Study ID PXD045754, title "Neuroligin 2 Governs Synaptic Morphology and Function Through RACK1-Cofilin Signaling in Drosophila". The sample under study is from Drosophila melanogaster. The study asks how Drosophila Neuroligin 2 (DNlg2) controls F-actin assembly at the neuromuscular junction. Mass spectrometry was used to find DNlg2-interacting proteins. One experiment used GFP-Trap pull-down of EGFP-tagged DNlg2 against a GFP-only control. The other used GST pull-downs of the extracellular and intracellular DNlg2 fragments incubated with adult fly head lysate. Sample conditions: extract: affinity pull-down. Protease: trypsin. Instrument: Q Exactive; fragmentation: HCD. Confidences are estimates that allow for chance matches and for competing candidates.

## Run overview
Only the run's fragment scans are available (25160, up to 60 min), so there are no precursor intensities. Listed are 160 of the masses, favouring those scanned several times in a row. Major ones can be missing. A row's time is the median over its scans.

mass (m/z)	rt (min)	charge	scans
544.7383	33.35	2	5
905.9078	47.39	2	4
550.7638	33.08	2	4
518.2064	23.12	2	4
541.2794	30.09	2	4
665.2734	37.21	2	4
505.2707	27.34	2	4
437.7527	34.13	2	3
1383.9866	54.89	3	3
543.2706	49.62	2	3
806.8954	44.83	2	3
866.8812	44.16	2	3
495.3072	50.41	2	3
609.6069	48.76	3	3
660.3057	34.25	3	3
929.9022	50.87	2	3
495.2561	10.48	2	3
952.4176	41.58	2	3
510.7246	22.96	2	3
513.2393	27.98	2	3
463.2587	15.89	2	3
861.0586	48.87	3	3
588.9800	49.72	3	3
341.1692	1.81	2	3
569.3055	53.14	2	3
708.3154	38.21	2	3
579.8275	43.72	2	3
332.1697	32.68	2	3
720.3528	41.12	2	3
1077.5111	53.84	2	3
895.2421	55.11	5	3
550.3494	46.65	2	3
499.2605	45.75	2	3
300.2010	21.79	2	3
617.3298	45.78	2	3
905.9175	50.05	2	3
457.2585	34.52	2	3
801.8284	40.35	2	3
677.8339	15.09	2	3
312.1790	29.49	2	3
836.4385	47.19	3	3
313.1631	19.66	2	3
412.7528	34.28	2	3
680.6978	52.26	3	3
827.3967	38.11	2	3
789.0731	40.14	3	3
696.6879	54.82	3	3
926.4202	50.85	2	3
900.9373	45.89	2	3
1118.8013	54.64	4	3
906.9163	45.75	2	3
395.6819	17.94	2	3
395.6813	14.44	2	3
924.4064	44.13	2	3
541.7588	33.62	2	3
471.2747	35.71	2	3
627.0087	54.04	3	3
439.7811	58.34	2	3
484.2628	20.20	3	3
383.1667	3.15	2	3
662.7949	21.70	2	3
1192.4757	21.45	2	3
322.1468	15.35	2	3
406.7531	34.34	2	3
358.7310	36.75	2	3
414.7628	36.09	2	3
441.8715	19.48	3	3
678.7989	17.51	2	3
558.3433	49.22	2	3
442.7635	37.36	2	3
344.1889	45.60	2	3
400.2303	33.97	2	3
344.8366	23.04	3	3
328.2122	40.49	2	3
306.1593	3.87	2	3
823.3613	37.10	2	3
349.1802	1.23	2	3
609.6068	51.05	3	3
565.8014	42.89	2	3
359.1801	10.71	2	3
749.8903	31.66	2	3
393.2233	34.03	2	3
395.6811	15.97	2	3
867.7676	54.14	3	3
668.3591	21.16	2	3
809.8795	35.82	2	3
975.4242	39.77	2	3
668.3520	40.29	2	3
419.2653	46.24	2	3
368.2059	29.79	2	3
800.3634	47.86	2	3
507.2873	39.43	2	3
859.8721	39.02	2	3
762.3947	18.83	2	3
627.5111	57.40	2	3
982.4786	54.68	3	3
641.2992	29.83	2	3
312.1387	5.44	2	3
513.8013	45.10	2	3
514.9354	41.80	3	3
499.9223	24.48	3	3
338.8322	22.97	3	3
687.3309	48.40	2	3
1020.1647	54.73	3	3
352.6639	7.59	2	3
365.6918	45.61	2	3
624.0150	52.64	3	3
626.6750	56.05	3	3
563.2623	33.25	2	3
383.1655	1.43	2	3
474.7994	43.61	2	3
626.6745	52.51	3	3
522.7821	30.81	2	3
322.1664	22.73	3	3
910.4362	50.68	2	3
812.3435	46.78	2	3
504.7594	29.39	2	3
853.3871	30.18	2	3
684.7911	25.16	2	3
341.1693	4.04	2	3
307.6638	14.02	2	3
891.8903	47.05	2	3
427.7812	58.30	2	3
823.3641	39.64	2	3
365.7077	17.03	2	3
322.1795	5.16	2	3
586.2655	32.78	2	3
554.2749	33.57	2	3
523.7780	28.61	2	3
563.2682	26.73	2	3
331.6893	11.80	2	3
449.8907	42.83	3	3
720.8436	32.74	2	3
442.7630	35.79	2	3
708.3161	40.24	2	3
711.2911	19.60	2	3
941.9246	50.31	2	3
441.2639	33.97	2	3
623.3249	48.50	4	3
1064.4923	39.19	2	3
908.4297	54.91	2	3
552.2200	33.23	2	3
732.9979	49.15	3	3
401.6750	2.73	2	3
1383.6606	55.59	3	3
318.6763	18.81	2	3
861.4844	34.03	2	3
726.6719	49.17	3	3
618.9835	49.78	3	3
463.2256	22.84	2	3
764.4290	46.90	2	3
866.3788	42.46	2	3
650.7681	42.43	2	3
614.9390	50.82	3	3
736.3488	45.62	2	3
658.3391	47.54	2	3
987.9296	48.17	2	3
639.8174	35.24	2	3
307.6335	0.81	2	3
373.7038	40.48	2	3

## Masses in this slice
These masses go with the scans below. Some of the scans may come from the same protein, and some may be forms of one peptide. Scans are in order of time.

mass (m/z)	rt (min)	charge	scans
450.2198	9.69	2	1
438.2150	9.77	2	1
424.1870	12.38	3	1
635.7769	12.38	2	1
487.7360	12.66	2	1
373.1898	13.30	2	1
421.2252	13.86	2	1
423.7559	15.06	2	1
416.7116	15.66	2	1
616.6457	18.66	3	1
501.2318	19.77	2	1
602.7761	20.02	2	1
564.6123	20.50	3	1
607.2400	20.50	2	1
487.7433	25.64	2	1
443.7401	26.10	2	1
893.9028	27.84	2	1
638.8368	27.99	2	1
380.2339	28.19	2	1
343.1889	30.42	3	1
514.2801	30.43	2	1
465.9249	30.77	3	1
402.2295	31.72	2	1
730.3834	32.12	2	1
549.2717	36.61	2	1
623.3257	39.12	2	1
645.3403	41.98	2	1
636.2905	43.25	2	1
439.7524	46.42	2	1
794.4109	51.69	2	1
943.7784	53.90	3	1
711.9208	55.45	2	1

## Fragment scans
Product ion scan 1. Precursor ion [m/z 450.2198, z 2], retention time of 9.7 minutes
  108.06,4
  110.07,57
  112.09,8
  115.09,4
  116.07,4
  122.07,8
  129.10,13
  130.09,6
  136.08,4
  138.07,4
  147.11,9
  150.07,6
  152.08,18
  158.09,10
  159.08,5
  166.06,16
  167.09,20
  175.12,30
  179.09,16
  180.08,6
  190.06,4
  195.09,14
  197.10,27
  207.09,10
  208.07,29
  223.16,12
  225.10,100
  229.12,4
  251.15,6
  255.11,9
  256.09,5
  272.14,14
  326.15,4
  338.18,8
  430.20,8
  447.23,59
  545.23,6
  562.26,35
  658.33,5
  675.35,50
Suggested sequence: SHLDSANR - 99%
Assigned peaks:
m/z 225.10: b2
m/z 447.23: y4
m/z 110.07: imm. H
m/z 675.35: y6
m/z 562.26: y5
m/z 175.12: y1
m/z 197.10: a2
m/z 272.14: y2-NH3
m/z 223.16: internal-HL-CO
m/z 158.09: y1-NH3
m/z 207.09: b2-H2O
m/z 112.09: imm. R-NH3
m/z 430.20: y4-NH3
m/z 338.18: b3
m/z 251.15: internal-HL
m/z 545.23: y5-NH3
m/z 159.08: internal-SA
m/z 229.12: internal-LD

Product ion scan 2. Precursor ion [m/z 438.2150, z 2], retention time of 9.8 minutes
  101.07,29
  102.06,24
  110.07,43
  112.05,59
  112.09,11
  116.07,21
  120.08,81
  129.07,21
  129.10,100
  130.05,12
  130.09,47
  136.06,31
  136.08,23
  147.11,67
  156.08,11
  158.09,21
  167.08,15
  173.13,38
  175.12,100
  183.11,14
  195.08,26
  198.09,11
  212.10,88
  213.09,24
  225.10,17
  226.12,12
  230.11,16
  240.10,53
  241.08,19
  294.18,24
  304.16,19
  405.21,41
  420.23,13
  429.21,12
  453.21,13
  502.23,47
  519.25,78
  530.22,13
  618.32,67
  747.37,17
Suggested sequence: QEVNTER - 99%
Assigned peaks:
m/z 175.12: y1
m/z 519.25: y4
m/z 618.32: y5
m/z 240.10: b2-H2O
m/z 502.23: y4-NH3
m/z 405.21: y3
m/z 101.07: a1
m/z 102.06: imm. E
m/z 158.09: y1-NH3
m/z 241.08: b2-NH3
m/z 304.16: y2
m/z 747.37: y6
m/z 230.11: a2
m/z 453.21: b4-H2O
m/z 429.21: p-H2O++
m/z 112.09: imm. R-NH3

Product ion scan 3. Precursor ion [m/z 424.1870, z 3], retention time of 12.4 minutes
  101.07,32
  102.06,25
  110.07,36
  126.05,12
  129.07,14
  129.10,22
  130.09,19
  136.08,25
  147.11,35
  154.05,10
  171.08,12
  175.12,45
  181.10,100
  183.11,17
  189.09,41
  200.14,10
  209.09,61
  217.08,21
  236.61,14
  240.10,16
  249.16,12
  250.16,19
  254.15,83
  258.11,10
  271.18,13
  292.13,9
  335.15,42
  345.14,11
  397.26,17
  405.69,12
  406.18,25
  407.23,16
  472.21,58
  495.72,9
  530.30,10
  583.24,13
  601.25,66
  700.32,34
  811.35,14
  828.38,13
Suggested sequence: EPSEQVEHC(+57.02)R - 99%
Assigned peaks:
m/z 601.25: y4
m/z 209.09: b2-H2O
m/z 472.21: y3
m/z 175.12: y1
m/z 335.15: y2
m/z 189.09: internal-SE-CO
m/z 110.07: imm. H
m/z 700.32: y5
m/z 101.07: imm. Q
m/z 406.18: y6-NH3++
m/z 102.06: a1
m/z 217.08: internal-SE
m/z 240.10: internal-EQ-H2O
m/z 236.61: y3++
m/z 811.35: y6-NH3
m/z 583.24: y4-H2O
m/z 828.38: y6
m/z 405.69: y6-H2O++
m/z 345.14: internal-SEQ
m/z 258.11: internal-EQ
m/z 292.13: y4-H2O++

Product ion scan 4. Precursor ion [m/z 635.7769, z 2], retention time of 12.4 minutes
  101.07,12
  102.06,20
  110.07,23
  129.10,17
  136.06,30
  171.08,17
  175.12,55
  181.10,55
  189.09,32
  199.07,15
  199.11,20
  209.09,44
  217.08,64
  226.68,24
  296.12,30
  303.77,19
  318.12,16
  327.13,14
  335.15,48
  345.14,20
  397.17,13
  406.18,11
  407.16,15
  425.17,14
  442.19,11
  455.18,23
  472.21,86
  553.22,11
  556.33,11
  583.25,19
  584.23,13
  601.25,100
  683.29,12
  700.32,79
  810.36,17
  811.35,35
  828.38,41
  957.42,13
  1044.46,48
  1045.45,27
Same neutral mass as scan 3, in a different charge state and at about the same time. The peaks in common include that scan's y1, y2, y3, y4, y5 and y6.
Suggested sequence: EPSEQVEHC(+57.02)R - 99%
Assigned peaks:
m/z 601.25: y4
m/z 472.21: y3
m/z 700.32: y5
m/z 217.08: internal-SE
m/z 175.12: y1
m/z 1044.46: y8
m/z 335.15: y2
m/z 209.09: b2-H2O
m/z 828.38: y6
m/z 811.35: y6-NH3
m/z 189.09: internal-SE-CO
m/z 296.12: b3-H2O
m/z 455.18: y3-NH3
m/z 110.07: imm. H
m/z 102.06: a1
m/z 345.14: internal-SEQ
m/z 199.11: a2
m/z 583.25: y4-H2O
m/z 810.36: y6-H2O
m/z 318.12: y2-NH3
m/z 199.07: internal-SE-H2O
m/z 425.17: b4-H2O
m/z 327.13: internal-SEQ-H2O
m/z 584.23: y4-NH3
m/z 957.42: y7
m/z 101.07: imm. Q
m/z 683.29: y5-NH3
m/z 553.22: b5-H2O
m/z 406.18: y6-NH3++
m/z 442.19: internal-PSEQ

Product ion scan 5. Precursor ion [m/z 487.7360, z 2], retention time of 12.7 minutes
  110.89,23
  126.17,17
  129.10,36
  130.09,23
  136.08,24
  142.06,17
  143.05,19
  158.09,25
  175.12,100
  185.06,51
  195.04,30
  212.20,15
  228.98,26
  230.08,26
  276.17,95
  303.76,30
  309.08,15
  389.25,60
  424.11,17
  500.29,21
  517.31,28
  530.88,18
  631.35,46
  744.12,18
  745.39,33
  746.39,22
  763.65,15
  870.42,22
Suggested sequence: DNNNQLTR - 99%
Assigned peaks:
m/z 175.12: y1
m/z 276.17: y2
m/z 389.25: y3
m/z 631.35: y5
m/z 745.39: y6
m/z 517.31: y4
m/z 230.08: b2
m/z 158.09: y1-NH3
m/z 500.29: y4-NH3

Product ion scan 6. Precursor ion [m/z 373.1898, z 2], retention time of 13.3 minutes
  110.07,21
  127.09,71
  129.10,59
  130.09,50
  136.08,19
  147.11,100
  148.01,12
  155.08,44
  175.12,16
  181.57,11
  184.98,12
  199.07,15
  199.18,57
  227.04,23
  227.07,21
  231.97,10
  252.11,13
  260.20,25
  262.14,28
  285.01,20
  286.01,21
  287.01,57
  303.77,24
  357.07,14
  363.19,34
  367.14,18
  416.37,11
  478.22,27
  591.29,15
Suggested sequence: GPIDTDK - 99%
Assigned peaks:
m/z 147.11: y1
m/z 127.09: a2
m/z 129.10: y1-H2O
m/z 130.09: y1-NH3
m/z 155.08: b2
m/z 363.19: y3
m/z 262.14: y2
m/z 478.22: y4
m/z 591.29: y5

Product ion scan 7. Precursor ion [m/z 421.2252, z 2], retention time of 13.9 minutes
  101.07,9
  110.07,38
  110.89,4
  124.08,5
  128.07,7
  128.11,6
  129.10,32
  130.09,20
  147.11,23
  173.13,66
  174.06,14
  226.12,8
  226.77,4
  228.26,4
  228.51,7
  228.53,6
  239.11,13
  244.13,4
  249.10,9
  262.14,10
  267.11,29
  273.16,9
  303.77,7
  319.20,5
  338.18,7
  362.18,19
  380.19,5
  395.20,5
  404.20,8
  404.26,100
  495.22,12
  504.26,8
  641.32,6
Suggested sequence: TVHELDK - 95%
Assigned peaks:
m/z 173.13: a2
m/z 110.07: imm. H
m/z 129.10: y1-H2O
m/z 147.11: y1
m/z 130.09: y1-NH3
m/z 362.18: y6-NH3++
m/z 495.22: internal-HELD
m/z 262.14: y2
m/z 504.26: y4
m/z 338.18: b3
m/z 641.32: y5
m/z 380.19: internal-HEL
m/z 244.13: y2-H2O

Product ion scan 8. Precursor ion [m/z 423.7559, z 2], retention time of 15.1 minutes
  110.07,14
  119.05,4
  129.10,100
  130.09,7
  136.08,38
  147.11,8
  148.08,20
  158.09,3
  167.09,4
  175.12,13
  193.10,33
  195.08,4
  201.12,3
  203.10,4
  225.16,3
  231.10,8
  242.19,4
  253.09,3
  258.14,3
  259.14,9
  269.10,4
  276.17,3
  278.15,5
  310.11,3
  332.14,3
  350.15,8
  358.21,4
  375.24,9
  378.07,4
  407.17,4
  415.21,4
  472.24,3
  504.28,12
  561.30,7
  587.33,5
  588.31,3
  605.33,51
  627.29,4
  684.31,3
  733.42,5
Suggested sequence: LKTEVTR - 99%
Assigned peaks:
m/z 605.33: y5
m/z 175.12: y1
m/z 504.28: y4
m/z 259.14: y2-NH3
m/z 375.24: y3
m/z 733.42: y6
m/z 358.21: y3-NH3
m/z 242.19: b2
m/z 158.09: y1-NH3
m/z 276.17: y2
m/z 225.16: b2-NH3

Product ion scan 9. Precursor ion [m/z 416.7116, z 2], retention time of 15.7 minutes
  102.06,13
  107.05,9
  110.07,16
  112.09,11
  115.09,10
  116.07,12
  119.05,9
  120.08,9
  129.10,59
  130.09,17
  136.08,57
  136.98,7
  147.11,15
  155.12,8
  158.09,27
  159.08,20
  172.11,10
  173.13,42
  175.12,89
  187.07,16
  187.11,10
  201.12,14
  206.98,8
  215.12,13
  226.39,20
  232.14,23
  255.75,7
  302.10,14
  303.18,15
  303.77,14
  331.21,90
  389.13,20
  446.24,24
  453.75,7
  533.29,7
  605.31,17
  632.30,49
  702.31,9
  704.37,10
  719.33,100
Suggested sequence: ISGEDVGR - 99%
Assigned peaks:
m/z 719.33: y7
m/z 331.21: y3
m/z 175.12: y1
m/z 632.30: y6
m/z 173.13: a2
m/z 158.09: y1-NH3
m/z 446.24: y4
m/z 232.14: y2
m/z 159.08: internal-GE-CO
m/z 389.13: internal-SGED
m/z 187.07: internal-GE
m/z 302.10: internal-GED
m/z 201.12: b2
m/z 102.06: imm. E
m/z 215.12: y2-NH3
m/z 112.09: imm. R-NH3
m/z 702.31: y7-NH3

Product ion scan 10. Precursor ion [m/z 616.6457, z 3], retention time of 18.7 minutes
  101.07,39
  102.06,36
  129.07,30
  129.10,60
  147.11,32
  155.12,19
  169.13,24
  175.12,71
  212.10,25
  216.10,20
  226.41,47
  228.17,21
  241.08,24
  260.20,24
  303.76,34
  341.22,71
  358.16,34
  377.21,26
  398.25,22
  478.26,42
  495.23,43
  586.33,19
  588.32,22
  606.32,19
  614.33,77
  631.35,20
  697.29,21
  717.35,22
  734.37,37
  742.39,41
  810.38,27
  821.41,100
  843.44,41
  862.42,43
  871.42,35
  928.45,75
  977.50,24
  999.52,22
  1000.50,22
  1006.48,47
Suggested sequence: RQLSEQEGVSQQTTTR - 99%
Assigned peaks:
m/z 821.41: y7
m/z 614.33: b5
m/z 928.45: b8
m/z 175.12: y1
m/z 478.26: y4
m/z 843.44: a7
m/z 742.39: b6
m/z 101.07: imm. Q
m/z 734.37: y6
m/z 102.06: imm. E
m/z 871.42: b7
m/z 377.21: y3
m/z 977.50: y9
m/z 398.25: b3
m/z 588.32: y5-H2O
m/z 717.35: y6-NH3
m/z 216.10: internal-SQ
m/z 586.33: a5
m/z 606.32: y5

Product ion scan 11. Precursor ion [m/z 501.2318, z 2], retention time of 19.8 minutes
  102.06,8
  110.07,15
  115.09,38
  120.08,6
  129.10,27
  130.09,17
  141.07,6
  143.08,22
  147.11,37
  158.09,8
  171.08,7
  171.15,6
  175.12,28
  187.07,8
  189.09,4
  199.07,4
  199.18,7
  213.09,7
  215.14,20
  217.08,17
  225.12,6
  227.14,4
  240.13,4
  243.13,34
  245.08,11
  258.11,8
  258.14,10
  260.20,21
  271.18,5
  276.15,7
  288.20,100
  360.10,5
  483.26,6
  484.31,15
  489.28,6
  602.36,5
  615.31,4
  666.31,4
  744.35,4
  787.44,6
Suggested sequence: AADEDPDLR - 98%
Assigned peaks:
m/z 288.20: y2
m/z 115.09: a2
m/z 175.12: y1
m/z 143.08: b2
m/z 217.08: internal-DE-CO
m/z 245.08: internal-DE
m/z 102.06: imm. E
m/z 258.11: b3
m/z 187.07: internal-AD
m/z 158.09: y1-NH3
m/z 213.09: internal-DP
m/z 483.26: y4-NH3
m/z 271.18: y2-NH3
m/z 360.10: internal-DED
m/z 615.31: y5
m/z 744.35: y6

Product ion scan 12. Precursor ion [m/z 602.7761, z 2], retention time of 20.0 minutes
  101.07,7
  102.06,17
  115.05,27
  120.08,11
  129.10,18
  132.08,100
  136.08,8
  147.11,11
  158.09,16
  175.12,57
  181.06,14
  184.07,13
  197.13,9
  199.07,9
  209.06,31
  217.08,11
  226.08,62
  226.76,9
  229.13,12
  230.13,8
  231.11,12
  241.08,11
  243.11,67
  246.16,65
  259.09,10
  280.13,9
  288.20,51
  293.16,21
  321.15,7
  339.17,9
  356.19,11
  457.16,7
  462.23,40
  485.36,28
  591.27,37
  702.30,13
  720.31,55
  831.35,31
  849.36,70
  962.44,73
Suggested sequence: NQLEEESEAR - 99%
Assigned peaks:
m/z 962.44: y8
m/z 849.36: y7
m/z 243.11: b2
m/z 246.16: y2
m/z 226.08: b2-NH3
m/z 175.12: y1
m/z 720.31: y6
m/z 462.23: y4
m/z 591.27: y5
m/z 831.35: y7-H2O
m/z 102.06: imm. E
m/z 158.09: y1-NH3
m/z 702.30: y6-H2O
m/z 229.13: y2-NH3
m/z 217.08: internal-ES
m/z 356.19: b3
m/z 241.08: internal-EE-H2O
m/z 259.09: internal-EE
m/z 199.07: internal-ES-H2O
m/z 339.17: b3-NH3
m/z 101.07: imm. Q

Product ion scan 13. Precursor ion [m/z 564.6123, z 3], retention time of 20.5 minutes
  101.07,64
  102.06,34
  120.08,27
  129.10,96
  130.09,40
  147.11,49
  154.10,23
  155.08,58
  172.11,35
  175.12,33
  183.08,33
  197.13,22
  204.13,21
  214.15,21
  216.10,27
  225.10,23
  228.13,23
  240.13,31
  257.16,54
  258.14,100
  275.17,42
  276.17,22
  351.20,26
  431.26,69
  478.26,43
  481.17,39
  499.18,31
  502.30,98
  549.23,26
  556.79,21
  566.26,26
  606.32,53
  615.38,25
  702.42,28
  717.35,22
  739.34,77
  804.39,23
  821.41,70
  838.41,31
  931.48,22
Relative to scan 10, this peptide measures about 156.10 Da lighter. The peaks in common include scan 10's y1, y4, y5 and y7.
Suggested sequence: QLSEQEGVSQQTTTR - 90%
Assigned peaks:
m/z 821.41: y7
m/z 101.07: a1
m/z 606.32: y5
m/z 478.26: y4
m/z 102.06: imm. E
m/z 175.12: y1
m/z 804.39: y7-NH3
m/z 276.17: y2
m/z 717.35: y6-NH3
m/z 214.15: a2

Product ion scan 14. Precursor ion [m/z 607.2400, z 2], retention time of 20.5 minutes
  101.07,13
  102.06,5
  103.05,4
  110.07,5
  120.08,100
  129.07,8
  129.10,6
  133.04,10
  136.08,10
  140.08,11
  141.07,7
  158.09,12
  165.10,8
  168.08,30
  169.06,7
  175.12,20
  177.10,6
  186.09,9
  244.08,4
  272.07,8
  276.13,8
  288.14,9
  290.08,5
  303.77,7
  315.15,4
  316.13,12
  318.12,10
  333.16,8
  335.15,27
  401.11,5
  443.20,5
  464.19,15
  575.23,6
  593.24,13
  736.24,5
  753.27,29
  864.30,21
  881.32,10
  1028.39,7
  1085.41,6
Suggested sequence: QGFQC(+57.02)EEC(+57.02)R - 99%
Assigned peaks:
m/z 120.08: imm. F
m/z 168.08: b2-H2O
m/z 753.27: y5
m/z 335.15: y2
m/z 864.30: y6-NH3
m/z 175.12: y1
m/z 464.19: y3
m/z 593.24: y4
m/z 101.07: a1
m/z 158.09: a2
m/z 316.13: b3-NH3
m/z 318.12: y2-NH3
m/z 133.04: imm. C(cam)
m/z 186.09: b2
m/z 333.16: b3
m/z 272.07: internal-C(+57.02)E-H2O
m/z 276.13: internal-FQ
m/z 169.06: b2-NH3
m/z 1028.39: y7
m/z 1085.41: y8
m/z 575.23: y4-H2O
m/z 736.24: y5-NH3
m/z 443.20: b4-H2O
m/z 290.08: internal-C(+57.02)E
m/z 102.06: imm. E
m/z 315.15: b3-H2O

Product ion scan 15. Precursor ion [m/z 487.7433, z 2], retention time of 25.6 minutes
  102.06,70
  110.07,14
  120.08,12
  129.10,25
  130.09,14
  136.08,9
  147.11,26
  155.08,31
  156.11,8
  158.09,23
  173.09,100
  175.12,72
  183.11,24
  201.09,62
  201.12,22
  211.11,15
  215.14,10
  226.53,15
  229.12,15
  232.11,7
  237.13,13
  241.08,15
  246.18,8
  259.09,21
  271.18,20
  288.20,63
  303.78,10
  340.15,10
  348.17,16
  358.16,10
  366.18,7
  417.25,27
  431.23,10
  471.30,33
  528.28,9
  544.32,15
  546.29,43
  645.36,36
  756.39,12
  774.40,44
Suggested sequence: AEEVEEIR - 99%
Assigned peaks:
m/z 173.09: a2
m/z 175.12: y1
m/z 102.06: imm. E
m/z 288.20: y2
m/z 201.09: b2
m/z 774.40: y6
m/z 546.29: y4
m/z 645.36: y5
m/z 417.25: y3
m/z 158.09: y1-NH3
m/z 201.12: internal-EV-CO
m/z 259.09: internal-EE
m/z 271.18: y2-NH3
m/z 241.08: internal-EE-H2O
m/z 229.12: internal-EV
m/z 211.11: internal-EV-H2O
m/z 756.39: y6-H2O
m/z 358.16: internal-EEV
m/z 340.15: internal-EEV-H2O
m/z 528.28: y4-H2O

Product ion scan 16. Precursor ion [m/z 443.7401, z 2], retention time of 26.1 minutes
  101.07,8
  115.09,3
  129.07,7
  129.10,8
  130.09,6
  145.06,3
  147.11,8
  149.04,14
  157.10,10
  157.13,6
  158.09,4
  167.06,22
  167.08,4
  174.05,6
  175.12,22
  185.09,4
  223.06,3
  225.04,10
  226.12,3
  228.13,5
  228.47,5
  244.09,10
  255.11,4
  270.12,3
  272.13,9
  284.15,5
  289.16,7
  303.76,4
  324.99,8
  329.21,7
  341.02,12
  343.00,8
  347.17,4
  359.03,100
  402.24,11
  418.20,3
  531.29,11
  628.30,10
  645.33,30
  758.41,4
Suggested sequence: GAINELNR - 99%
Assigned peaks:
m/z 645.33: y5
m/z 175.12: y1
m/z 402.24: y3
m/z 531.29: y4
m/z 628.30: y5-NH3
m/z 272.13: y2-NH3
m/z 101.07: a2
m/z 289.16: y2
m/z 129.07: b2
m/z 758.41: y6
m/z 158.09: y1-NH3

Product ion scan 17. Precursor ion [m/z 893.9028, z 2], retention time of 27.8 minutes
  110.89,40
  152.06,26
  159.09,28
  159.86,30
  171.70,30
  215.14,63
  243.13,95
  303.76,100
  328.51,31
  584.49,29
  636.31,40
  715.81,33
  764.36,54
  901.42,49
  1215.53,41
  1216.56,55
Suggested sequence: LEEAEGGAEHQFEANR - 90%
Assigned peaks:
m/z 243.13: b2
m/z 215.14: a2
m/z 764.36: y6
m/z 901.42: y7
m/z 1215.53: y11
m/z 636.31: y5

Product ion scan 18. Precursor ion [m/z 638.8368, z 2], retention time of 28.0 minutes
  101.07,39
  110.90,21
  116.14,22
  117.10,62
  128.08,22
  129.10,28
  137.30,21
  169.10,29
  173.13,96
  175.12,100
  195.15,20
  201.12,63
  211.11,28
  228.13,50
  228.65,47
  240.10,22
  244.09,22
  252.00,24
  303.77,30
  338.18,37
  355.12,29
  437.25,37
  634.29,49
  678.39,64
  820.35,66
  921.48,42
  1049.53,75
Suggested sequence: VQQQDQIVYR - 99%
Assigned peaks:
m/z 175.12: y1
m/z 1049.53: y8
m/z 678.39: y5
m/z 228.13: b2
m/z 921.48: y7
m/z 101.07: imm. Q
m/z 437.25: y3
m/z 338.18: y2
m/z 211.11: b2-NH3

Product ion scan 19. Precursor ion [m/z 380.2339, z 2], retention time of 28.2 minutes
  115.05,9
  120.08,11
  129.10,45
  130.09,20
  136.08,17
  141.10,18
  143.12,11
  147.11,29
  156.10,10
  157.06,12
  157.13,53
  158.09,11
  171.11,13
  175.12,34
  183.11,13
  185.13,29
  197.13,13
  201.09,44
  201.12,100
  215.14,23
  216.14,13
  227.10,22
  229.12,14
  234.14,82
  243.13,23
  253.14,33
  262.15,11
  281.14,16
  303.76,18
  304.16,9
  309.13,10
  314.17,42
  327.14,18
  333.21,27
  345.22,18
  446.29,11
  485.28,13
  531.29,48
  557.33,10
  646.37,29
Suggested sequence: LAELVSK - 98%
Assigned peaks:
m/z 234.14: y2
m/z 157.13: a2
m/z 129.10: y1-H2O
m/z 314.17: b3
m/z 646.37: y6
m/z 147.11: y1
m/z 185.13: b2
m/z 333.21: y3
m/z 215.14: y4-NH3++
m/z 130.09: y1-NH3
m/z 216.14: y2-H2O
m/z 446.29: y4
m/z 557.33: y5-H2O

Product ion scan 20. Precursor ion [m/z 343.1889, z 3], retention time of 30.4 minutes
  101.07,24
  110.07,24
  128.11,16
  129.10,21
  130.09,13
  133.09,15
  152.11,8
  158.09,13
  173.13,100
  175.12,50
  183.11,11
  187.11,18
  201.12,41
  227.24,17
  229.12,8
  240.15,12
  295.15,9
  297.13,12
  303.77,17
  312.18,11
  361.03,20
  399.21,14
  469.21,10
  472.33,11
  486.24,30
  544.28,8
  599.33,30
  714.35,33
Suggested sequence: TVIDISSHR - 99%
Assigned peaks:
m/z 173.13: a2
m/z 175.12: y1
m/z 201.12: b2
m/z 714.35: y6
m/z 486.24: y4
m/z 599.33: y5
m/z 110.07: imm. H
m/z 399.21: y3
m/z 158.09: y1-NH3
m/z 183.11: b2-H2O
m/z 312.18: y2
m/z 469.21: y4-NH3
m/z 295.15: y2-NH3
m/z 229.12: internal-ID

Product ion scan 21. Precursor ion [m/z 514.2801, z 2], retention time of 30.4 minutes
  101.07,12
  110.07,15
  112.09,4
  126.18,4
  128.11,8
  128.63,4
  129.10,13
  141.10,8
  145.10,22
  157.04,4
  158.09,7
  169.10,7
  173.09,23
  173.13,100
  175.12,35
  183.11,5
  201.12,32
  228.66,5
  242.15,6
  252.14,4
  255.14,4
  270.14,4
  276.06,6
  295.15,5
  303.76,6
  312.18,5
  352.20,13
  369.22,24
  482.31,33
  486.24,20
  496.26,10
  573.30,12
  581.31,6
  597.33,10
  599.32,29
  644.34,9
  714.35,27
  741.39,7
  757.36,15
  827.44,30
The same neutral mass as scan 20, in a different charge state and at about the same time. The peaks in common include scan 20's b2, y1, y2, y4, y5 and y6.
Suggested sequence: TVIDISSHR - 99%
Assigned peaks:
m/z 173.13: a2
m/z 175.12: y1
m/z 201.12: b2
m/z 827.44: y7
m/z 599.32: y5
m/z 714.35: y6
m/z 486.24: y4
m/z 110.07: imm. H
m/z 158.09: y1-NH3
m/z 581.31: y5-H2O
m/z 183.11: b2-H2O
m/z 312.18: y2
m/z 295.15: y2-NH3
m/z 112.09: imm. R-NH3

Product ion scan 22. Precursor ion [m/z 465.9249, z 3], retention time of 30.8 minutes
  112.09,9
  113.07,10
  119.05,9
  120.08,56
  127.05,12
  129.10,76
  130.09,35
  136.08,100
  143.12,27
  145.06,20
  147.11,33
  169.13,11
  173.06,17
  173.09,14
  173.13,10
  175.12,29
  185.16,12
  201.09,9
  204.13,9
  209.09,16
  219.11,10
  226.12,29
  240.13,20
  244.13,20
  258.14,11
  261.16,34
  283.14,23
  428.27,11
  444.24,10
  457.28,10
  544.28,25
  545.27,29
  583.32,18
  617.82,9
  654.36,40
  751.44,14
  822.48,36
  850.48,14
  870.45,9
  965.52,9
Suggested sequence: N(+0.98)GLATVRPEPVNK - 85%
Assigned peaks:
m/z 129.10: y1-H2O
m/z 130.09: y1-NH3
m/z 261.16: y2
m/z 147.11: y1
m/z 244.13: y2-NH3
m/z 145.06: a2
m/z 173.06: b2
m/z 258.14: a3
m/z 457.28: y4
m/z 112.09: imm. R-NH3

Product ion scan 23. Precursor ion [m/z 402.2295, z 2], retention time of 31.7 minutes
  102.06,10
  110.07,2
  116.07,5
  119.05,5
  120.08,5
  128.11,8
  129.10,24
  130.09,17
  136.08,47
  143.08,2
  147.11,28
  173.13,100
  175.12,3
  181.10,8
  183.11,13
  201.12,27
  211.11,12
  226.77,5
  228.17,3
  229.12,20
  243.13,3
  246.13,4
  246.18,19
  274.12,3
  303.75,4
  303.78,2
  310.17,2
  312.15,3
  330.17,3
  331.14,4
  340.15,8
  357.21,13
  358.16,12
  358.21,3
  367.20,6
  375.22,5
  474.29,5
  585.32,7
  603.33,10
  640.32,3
Suggested sequence: SLEVEVK - 99%
Assigned peaks:
m/z 173.13: a2
m/z 147.11: y1
m/z 201.12: b2
m/z 129.10: y1-H2O
m/z 229.12: internal-EV
m/z 246.18: y2
m/z 130.09: y1-NH3
m/z 183.11: b2-H2O
m/z 357.21: y3-H2O
m/z 211.11: internal-EV-H2O
m/z 358.16: internal-EVE
m/z 603.33: y5
m/z 102.06: imm. E
m/z 340.15: internal-EVE-H2O
m/z 585.32: y5-H2O
m/z 474.29: y4
m/z 375.22: y3
m/z 243.13: internal-LE
m/z 312.15: b3-H2O
m/z 228.17: y2-H2O
m/z 330.17: b3

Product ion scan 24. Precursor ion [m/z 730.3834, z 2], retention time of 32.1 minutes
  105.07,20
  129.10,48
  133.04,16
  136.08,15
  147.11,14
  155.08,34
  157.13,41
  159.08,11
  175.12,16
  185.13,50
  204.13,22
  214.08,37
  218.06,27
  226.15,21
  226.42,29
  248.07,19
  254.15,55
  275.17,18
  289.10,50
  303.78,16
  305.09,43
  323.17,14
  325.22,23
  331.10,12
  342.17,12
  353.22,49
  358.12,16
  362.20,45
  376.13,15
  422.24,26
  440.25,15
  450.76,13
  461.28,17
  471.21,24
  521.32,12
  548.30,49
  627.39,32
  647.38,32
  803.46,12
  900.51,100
Suggested sequence: LASC(+57.02)GAPGVVSVSAGK - 99%
Assigned peaks:
m/z 900.51: y10
m/z 254.15: b3-H2O
m/z 289.10: internal-C(+57.02)GA
m/z 185.13: b2
m/z 548.30: y6
m/z 353.22: internal-PGVV
m/z 129.10: y1-H2O
m/z 362.20: y4
m/z 305.09: internal-SC(+57.02)G
m/z 157.13: a2
m/z 155.08: internal-PG
m/z 647.38: y7
m/z 218.06: internal-C(+57.02)G
m/z 204.13: y2
m/z 248.07: internal-SC(+57.02)
m/z 275.17: y3
m/z 461.28: y5
m/z 133.04: imm. C(cam)
m/z 440.25: internal-PGVVS
m/z 376.13: internal-ASC(+57.02)G
m/z 147.11: y1
m/z 450.76: y10++
m/z 803.46: y9
m/z 159.08: internal-AS

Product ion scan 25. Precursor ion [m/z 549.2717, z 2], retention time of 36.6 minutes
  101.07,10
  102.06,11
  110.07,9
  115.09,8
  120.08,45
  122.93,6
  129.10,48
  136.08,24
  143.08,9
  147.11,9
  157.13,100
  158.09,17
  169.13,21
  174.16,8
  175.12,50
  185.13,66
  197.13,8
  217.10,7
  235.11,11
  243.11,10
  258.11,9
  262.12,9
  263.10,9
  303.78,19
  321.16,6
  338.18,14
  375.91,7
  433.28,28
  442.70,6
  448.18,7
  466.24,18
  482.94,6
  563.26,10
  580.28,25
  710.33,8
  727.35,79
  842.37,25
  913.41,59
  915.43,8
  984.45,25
Suggested sequence: LAADFNQYR - 99%
Assigned peaks:
m/z 157.13: a2
m/z 727.35: y5
m/z 185.13: b2
m/z 913.41: y7
m/z 175.12: y1
m/z 120.08: imm. F
m/z 842.37: y6
m/z 580.28: y4
m/z 984.45: y8
m/z 136.08: imm. Y
m/z 466.24: y3
m/z 158.09: y1-NH3
m/z 338.18: y2
m/z 235.11: internal-DF-CO
m/z 243.11: internal-NQ
m/z 101.07: imm. Q
m/z 563.26: y4-NH3
m/z 258.11: internal-AAD
m/z 262.12: internal-FN
m/z 263.10: internal-DF
m/z 143.08: internal-AA
m/z 115.09: internal-AA-CO
m/z 710.33: y5-NH3
m/z 448.18: internal-ADFN
m/z 321.16: y2-NH3

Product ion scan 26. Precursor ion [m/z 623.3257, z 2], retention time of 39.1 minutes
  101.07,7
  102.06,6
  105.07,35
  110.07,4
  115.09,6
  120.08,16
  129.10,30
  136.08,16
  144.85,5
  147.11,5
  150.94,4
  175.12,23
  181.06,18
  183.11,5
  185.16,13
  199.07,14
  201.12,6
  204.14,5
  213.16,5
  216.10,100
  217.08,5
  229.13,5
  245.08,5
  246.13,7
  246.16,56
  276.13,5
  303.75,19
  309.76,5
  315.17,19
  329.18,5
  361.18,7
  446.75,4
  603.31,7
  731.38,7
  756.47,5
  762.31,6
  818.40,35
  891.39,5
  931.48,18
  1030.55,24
Suggested sequence: SQVISQLEDAR - 99%
Assigned peaks:
m/z 216.10: b2
m/z 246.16: y2
m/z 818.40: y7
m/z 1030.55: y9
m/z 175.12: y1
m/z 315.17: b3
m/z 931.48: y8
m/z 199.07: b2-NH3
m/z 185.16: internal-VI-CO
m/z 603.31: y5
m/z 101.07: imm. Q
m/z 361.18: y3
m/z 731.38: y6
m/z 201.12: internal-IS
m/z 102.06: imm. E
m/z 213.16: internal-VI
m/z 183.11: internal-IS-H2O
m/z 329.18: internal-ISQ
m/z 217.08: internal-ED-CO
m/z 229.13: y2-NH3
m/z 245.08: internal-ED

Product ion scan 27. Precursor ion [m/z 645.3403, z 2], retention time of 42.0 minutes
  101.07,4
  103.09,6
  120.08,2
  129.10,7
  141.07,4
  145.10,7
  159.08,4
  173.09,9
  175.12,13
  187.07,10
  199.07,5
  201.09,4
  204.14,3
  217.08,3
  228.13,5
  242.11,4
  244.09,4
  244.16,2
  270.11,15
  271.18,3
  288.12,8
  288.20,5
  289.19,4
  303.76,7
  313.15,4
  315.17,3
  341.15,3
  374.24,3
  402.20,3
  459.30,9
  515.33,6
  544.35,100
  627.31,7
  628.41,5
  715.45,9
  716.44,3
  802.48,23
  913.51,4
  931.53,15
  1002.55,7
Suggested sequence: ADTAESSLNIIR - 99%
Assigned peaks:
m/z 802.48: y7
m/z 270.11: b3-H2O
m/z 931.53: y8
m/z 175.12: y1
m/z 187.07: b2
m/z 715.45: y6
m/z 288.12: b3
m/z 1002.55: y9
m/z 515.33: y4
m/z 628.41: y5
m/z 288.20: y2
m/z 159.08: a2
m/z 913.51: y8-H2O
m/z 315.17: internal-SLN
m/z 402.20: internal-SSLN
m/z 271.18: y2-NH3
m/z 341.15: b4-H2O

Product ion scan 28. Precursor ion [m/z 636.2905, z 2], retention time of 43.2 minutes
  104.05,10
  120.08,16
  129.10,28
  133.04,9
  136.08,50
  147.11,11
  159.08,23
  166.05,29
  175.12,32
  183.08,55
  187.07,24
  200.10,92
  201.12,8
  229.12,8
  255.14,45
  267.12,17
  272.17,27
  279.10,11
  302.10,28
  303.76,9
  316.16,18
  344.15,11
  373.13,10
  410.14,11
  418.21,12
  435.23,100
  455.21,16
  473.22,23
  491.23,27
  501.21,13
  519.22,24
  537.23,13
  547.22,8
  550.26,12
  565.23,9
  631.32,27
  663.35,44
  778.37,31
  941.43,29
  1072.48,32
Suggested sequence: AQMYDLDYPR - 99%
Assigned peaks:
m/z 435.23: y3
m/z 200.10: b2
m/z 183.08: b2-NH3
m/z 136.08: imm. Y
m/z 255.14: y2-NH3
m/z 663.35: y5
m/z 1072.48: y8
m/z 175.12: y1
m/z 778.37: y6
m/z 941.43: y7
m/z 272.17: y2
m/z 418.21: y3-NH3
m/z 550.26: y4
m/z 410.14: internal-MYD
m/z 344.15: internal-DLD
m/z 279.10: internal-YD
m/z 104.05: imm. M
m/z 201.12: internal-DL-CO
m/z 229.12: internal-DL

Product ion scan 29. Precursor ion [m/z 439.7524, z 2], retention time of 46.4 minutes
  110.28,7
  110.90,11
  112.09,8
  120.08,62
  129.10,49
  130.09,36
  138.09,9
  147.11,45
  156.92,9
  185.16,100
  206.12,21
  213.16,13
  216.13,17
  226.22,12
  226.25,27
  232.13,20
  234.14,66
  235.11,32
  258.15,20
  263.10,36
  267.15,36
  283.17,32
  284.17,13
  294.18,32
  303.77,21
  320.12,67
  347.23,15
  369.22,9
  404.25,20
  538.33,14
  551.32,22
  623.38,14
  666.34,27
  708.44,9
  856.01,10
Suggested sequence: LVDFGLSK - 99%
Assigned peaks:
m/z 185.16: a2
m/z 320.12: internal-DFG
m/z 234.14: y2
m/z 120.08: imm. F
m/z 129.10: y1-H2O
m/z 147.11: y1
m/z 263.10: internal-DF
m/z 130.09: y1-NH3
m/z 235.11: internal-DF-CO
m/z 666.34: y6
m/z 551.32: y5
m/z 404.25: y4
m/z 258.15: internal-GLS
m/z 216.13: y2-H2O
m/z 347.23: y3
m/z 213.16: b2

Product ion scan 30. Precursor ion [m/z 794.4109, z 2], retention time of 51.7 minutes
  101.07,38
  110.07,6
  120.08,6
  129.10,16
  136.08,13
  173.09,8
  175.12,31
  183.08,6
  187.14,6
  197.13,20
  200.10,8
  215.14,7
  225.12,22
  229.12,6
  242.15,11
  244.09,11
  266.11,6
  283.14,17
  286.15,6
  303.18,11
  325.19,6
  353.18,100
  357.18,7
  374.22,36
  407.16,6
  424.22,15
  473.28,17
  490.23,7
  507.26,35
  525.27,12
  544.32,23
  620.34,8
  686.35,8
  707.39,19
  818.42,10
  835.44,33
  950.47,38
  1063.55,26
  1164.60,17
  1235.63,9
Suggested sequence: (-17.03)-QLQATLDQYAVAQR - 99%
Assigned peaks:
m/z 353.18: b3
m/z 101.07: imm. Q
m/z 950.47: y8
m/z 374.22: y3
m/z 507.26: b5-H2O
m/z 835.44: y7
m/z 175.12: y1
m/z 1063.55: y9
m/z 544.32: y5
m/z 225.12: b2
m/z 197.13: a2
m/z 707.39: y6
m/z 1164.60: y10
m/z 473.28: y4
m/z 424.22: b4
m/z 136.08: imm. Y
m/z 525.27: b5
m/z 244.09: internal-DQ
m/z 242.15: internal-LQ
m/z 303.18: y2
m/z 818.42: y7-NH3
m/z 200.10: internal-QA
m/z 173.09: internal-AT
m/z 620.34: b6-H2O
m/z 215.14: internal-TL
m/z 407.16: internal-DQY
m/z 325.19: a3
m/z 187.14: internal-TL-CO
m/z 229.12: internal-LD
m/z 286.15: y2-NH3

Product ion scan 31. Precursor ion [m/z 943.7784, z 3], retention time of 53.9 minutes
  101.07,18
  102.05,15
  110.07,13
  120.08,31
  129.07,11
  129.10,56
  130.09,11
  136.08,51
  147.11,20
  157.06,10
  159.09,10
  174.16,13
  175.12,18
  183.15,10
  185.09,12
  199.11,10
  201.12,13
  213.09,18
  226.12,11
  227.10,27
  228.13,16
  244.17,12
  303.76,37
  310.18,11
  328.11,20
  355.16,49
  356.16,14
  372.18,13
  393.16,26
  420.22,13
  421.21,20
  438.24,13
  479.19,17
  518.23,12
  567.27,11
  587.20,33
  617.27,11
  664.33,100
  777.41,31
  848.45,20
Suggested sequence: SSEMNILLPDDSGDYTELALPEQYK selected as M+1 - 85%
Assigned peaks:
m/z 664.33: y5
m/z 129.10: y1-H2O
m/z 136.08: imm. Y
m/z 355.16: internal-PEQ
m/z 587.20: internal-PDDSGD
m/z 777.41: y6
m/z 147.11: y1
m/z 421.21: y3-NH3
m/z 328.11: internal-PDD
m/z 848.45: y7
m/z 101.07: imm. Q
m/z 102.05: imm. E
m/z 420.22: y3-H2O
m/z 438.24: y3
m/z 518.23: internal-PEQY
m/z 130.09: y1-NH3
m/z 567.27: y4
m/z 310.18: y2
m/z 157.06: b2-H2O

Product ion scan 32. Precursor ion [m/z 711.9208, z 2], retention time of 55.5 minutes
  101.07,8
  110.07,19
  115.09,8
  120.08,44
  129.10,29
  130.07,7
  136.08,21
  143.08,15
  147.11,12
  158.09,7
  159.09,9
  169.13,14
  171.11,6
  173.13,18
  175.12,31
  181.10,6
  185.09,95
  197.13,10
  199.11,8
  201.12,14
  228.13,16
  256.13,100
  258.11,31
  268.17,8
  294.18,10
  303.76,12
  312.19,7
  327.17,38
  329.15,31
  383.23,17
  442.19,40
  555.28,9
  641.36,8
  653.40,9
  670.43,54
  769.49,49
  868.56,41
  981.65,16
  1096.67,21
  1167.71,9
Suggested sequence: (+42.01)-AAAADLVVPTLAIR - 99%
Assigned peaks:
m/z 256.13: b3
m/z 185.09: b2
m/z 670.43: y6
m/z 769.49: y7
m/z 868.56: y8
m/z 442.19: b5
m/z 327.17: b4
m/z 175.12: y1
m/z 329.15: internal-AAAD
m/z 258.11: internal-AAD
m/z 1096.67: y10
m/z 383.23: internal-PTLA
m/z 228.13: a3
m/z 981.65: y9
m/z 143.08: internal-AA
m/z 169.13: internal-VP-CO
m/z 197.13: internal-VP
m/z 294.18: internal-PTL-H2O
m/z 1167.71: y11
m/z 653.40: y6-NH3
m/z 555.28: b6
m/z 115.09: internal-AA-CO
m/z 199.11: internal-PT
m/z 312.19: internal-PTL
m/z 158.09: y1-NH3
m/z 171.11: internal-PT-CO
m/z 181.10: internal-PT-H2O

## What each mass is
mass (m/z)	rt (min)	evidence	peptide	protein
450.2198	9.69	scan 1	SHLDSANR	Prm
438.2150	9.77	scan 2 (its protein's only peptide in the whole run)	QEVNTER	alt (rests on one peptide)
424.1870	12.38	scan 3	EPSEQVEHC(+57.02)R	Men
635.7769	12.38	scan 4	EPSEQVEHC(+57.02)R	Men
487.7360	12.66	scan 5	DNNNQLTR	Prm
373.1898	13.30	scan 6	GPIDTDK	ATPsynbeta
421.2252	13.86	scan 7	TVHELDK	Prm
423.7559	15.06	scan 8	LKTEVTR	Prm
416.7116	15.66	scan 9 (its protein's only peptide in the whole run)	ISGEDVGR	Oadh (rests on one peptide)
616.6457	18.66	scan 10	RQLSEQEGVSQQTTTR	Prm
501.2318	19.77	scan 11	AADEDPDLR	alphaSnap
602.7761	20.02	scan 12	NQLEEESEAR	Prm
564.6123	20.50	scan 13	QLSEQEGVSQQTTTR	Prm
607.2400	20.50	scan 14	QGFQC(+57.02)EEC(+57.02)R	inaC
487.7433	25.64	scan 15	AEEVEEIR	Prm
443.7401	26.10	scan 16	GAINELNR	Prm
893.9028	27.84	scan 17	LEEAEGGAEHQFEANR	Prm
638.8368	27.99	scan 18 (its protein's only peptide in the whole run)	VQQQDQIVYR	Crk (rests on one peptide)
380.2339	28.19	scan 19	LAELVSK	Men
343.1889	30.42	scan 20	TVIDISSHR	Prm
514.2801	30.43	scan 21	TVIDISSHR	Prm
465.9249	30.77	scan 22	N(+0.98)GLATVRPEPVNK	Men
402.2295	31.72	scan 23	SLEVEVK	Prm
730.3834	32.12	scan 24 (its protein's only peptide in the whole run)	LASC(+57.02)GAPGVVSVSAGK	ringer (rests on one peptide)
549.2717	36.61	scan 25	LAADFNQYR	Prm
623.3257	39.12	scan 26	SQVISQLEDAR	Prm
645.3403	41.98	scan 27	ADTAESSLNIIR	Prm
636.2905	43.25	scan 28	AQMYDLDYPR	Men
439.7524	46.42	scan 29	LVDFGLSK	inaC
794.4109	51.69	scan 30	(-17.03)-QLQATLDQYAVAQR	Prm
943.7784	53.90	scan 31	SSEMNILLPDDSGDYTELALPEQYK selected as M+1	capt
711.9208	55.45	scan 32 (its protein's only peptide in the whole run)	(+42.01)-AAAADLVVPTLAIR	eIF2A (rests on one peptide)

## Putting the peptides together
- Scans 1, 5, 7, 8, 10, 12, 13, 15, 16, 17, 20, 21, 23, 25, 26, 27 and 30: 16 peptides of Paramyosin, long form (Prm, P35415). These scans cover residues 79-94, 198-206, 235-245, 274-283, 312-319, 413-419, 422-429, 443-450, 490-498, 537-543, 593-606, 620-627, 715-721, 810-825 and 840-851 of its 879 residues.
- Scans 3, 4, 19, 22 and 28: 4 peptides of Malic enzyme (Men, Q9NIW2). These scans cover residues 253-262, 689-695, 728-740 and 746-755 of its 763 residues.
- Scans 14 and 29: 2 peptides of Protein kinase C, eye isozyme (inaC, P13677). These scans cover residues 98-106 and 511-518 of its 700 residues.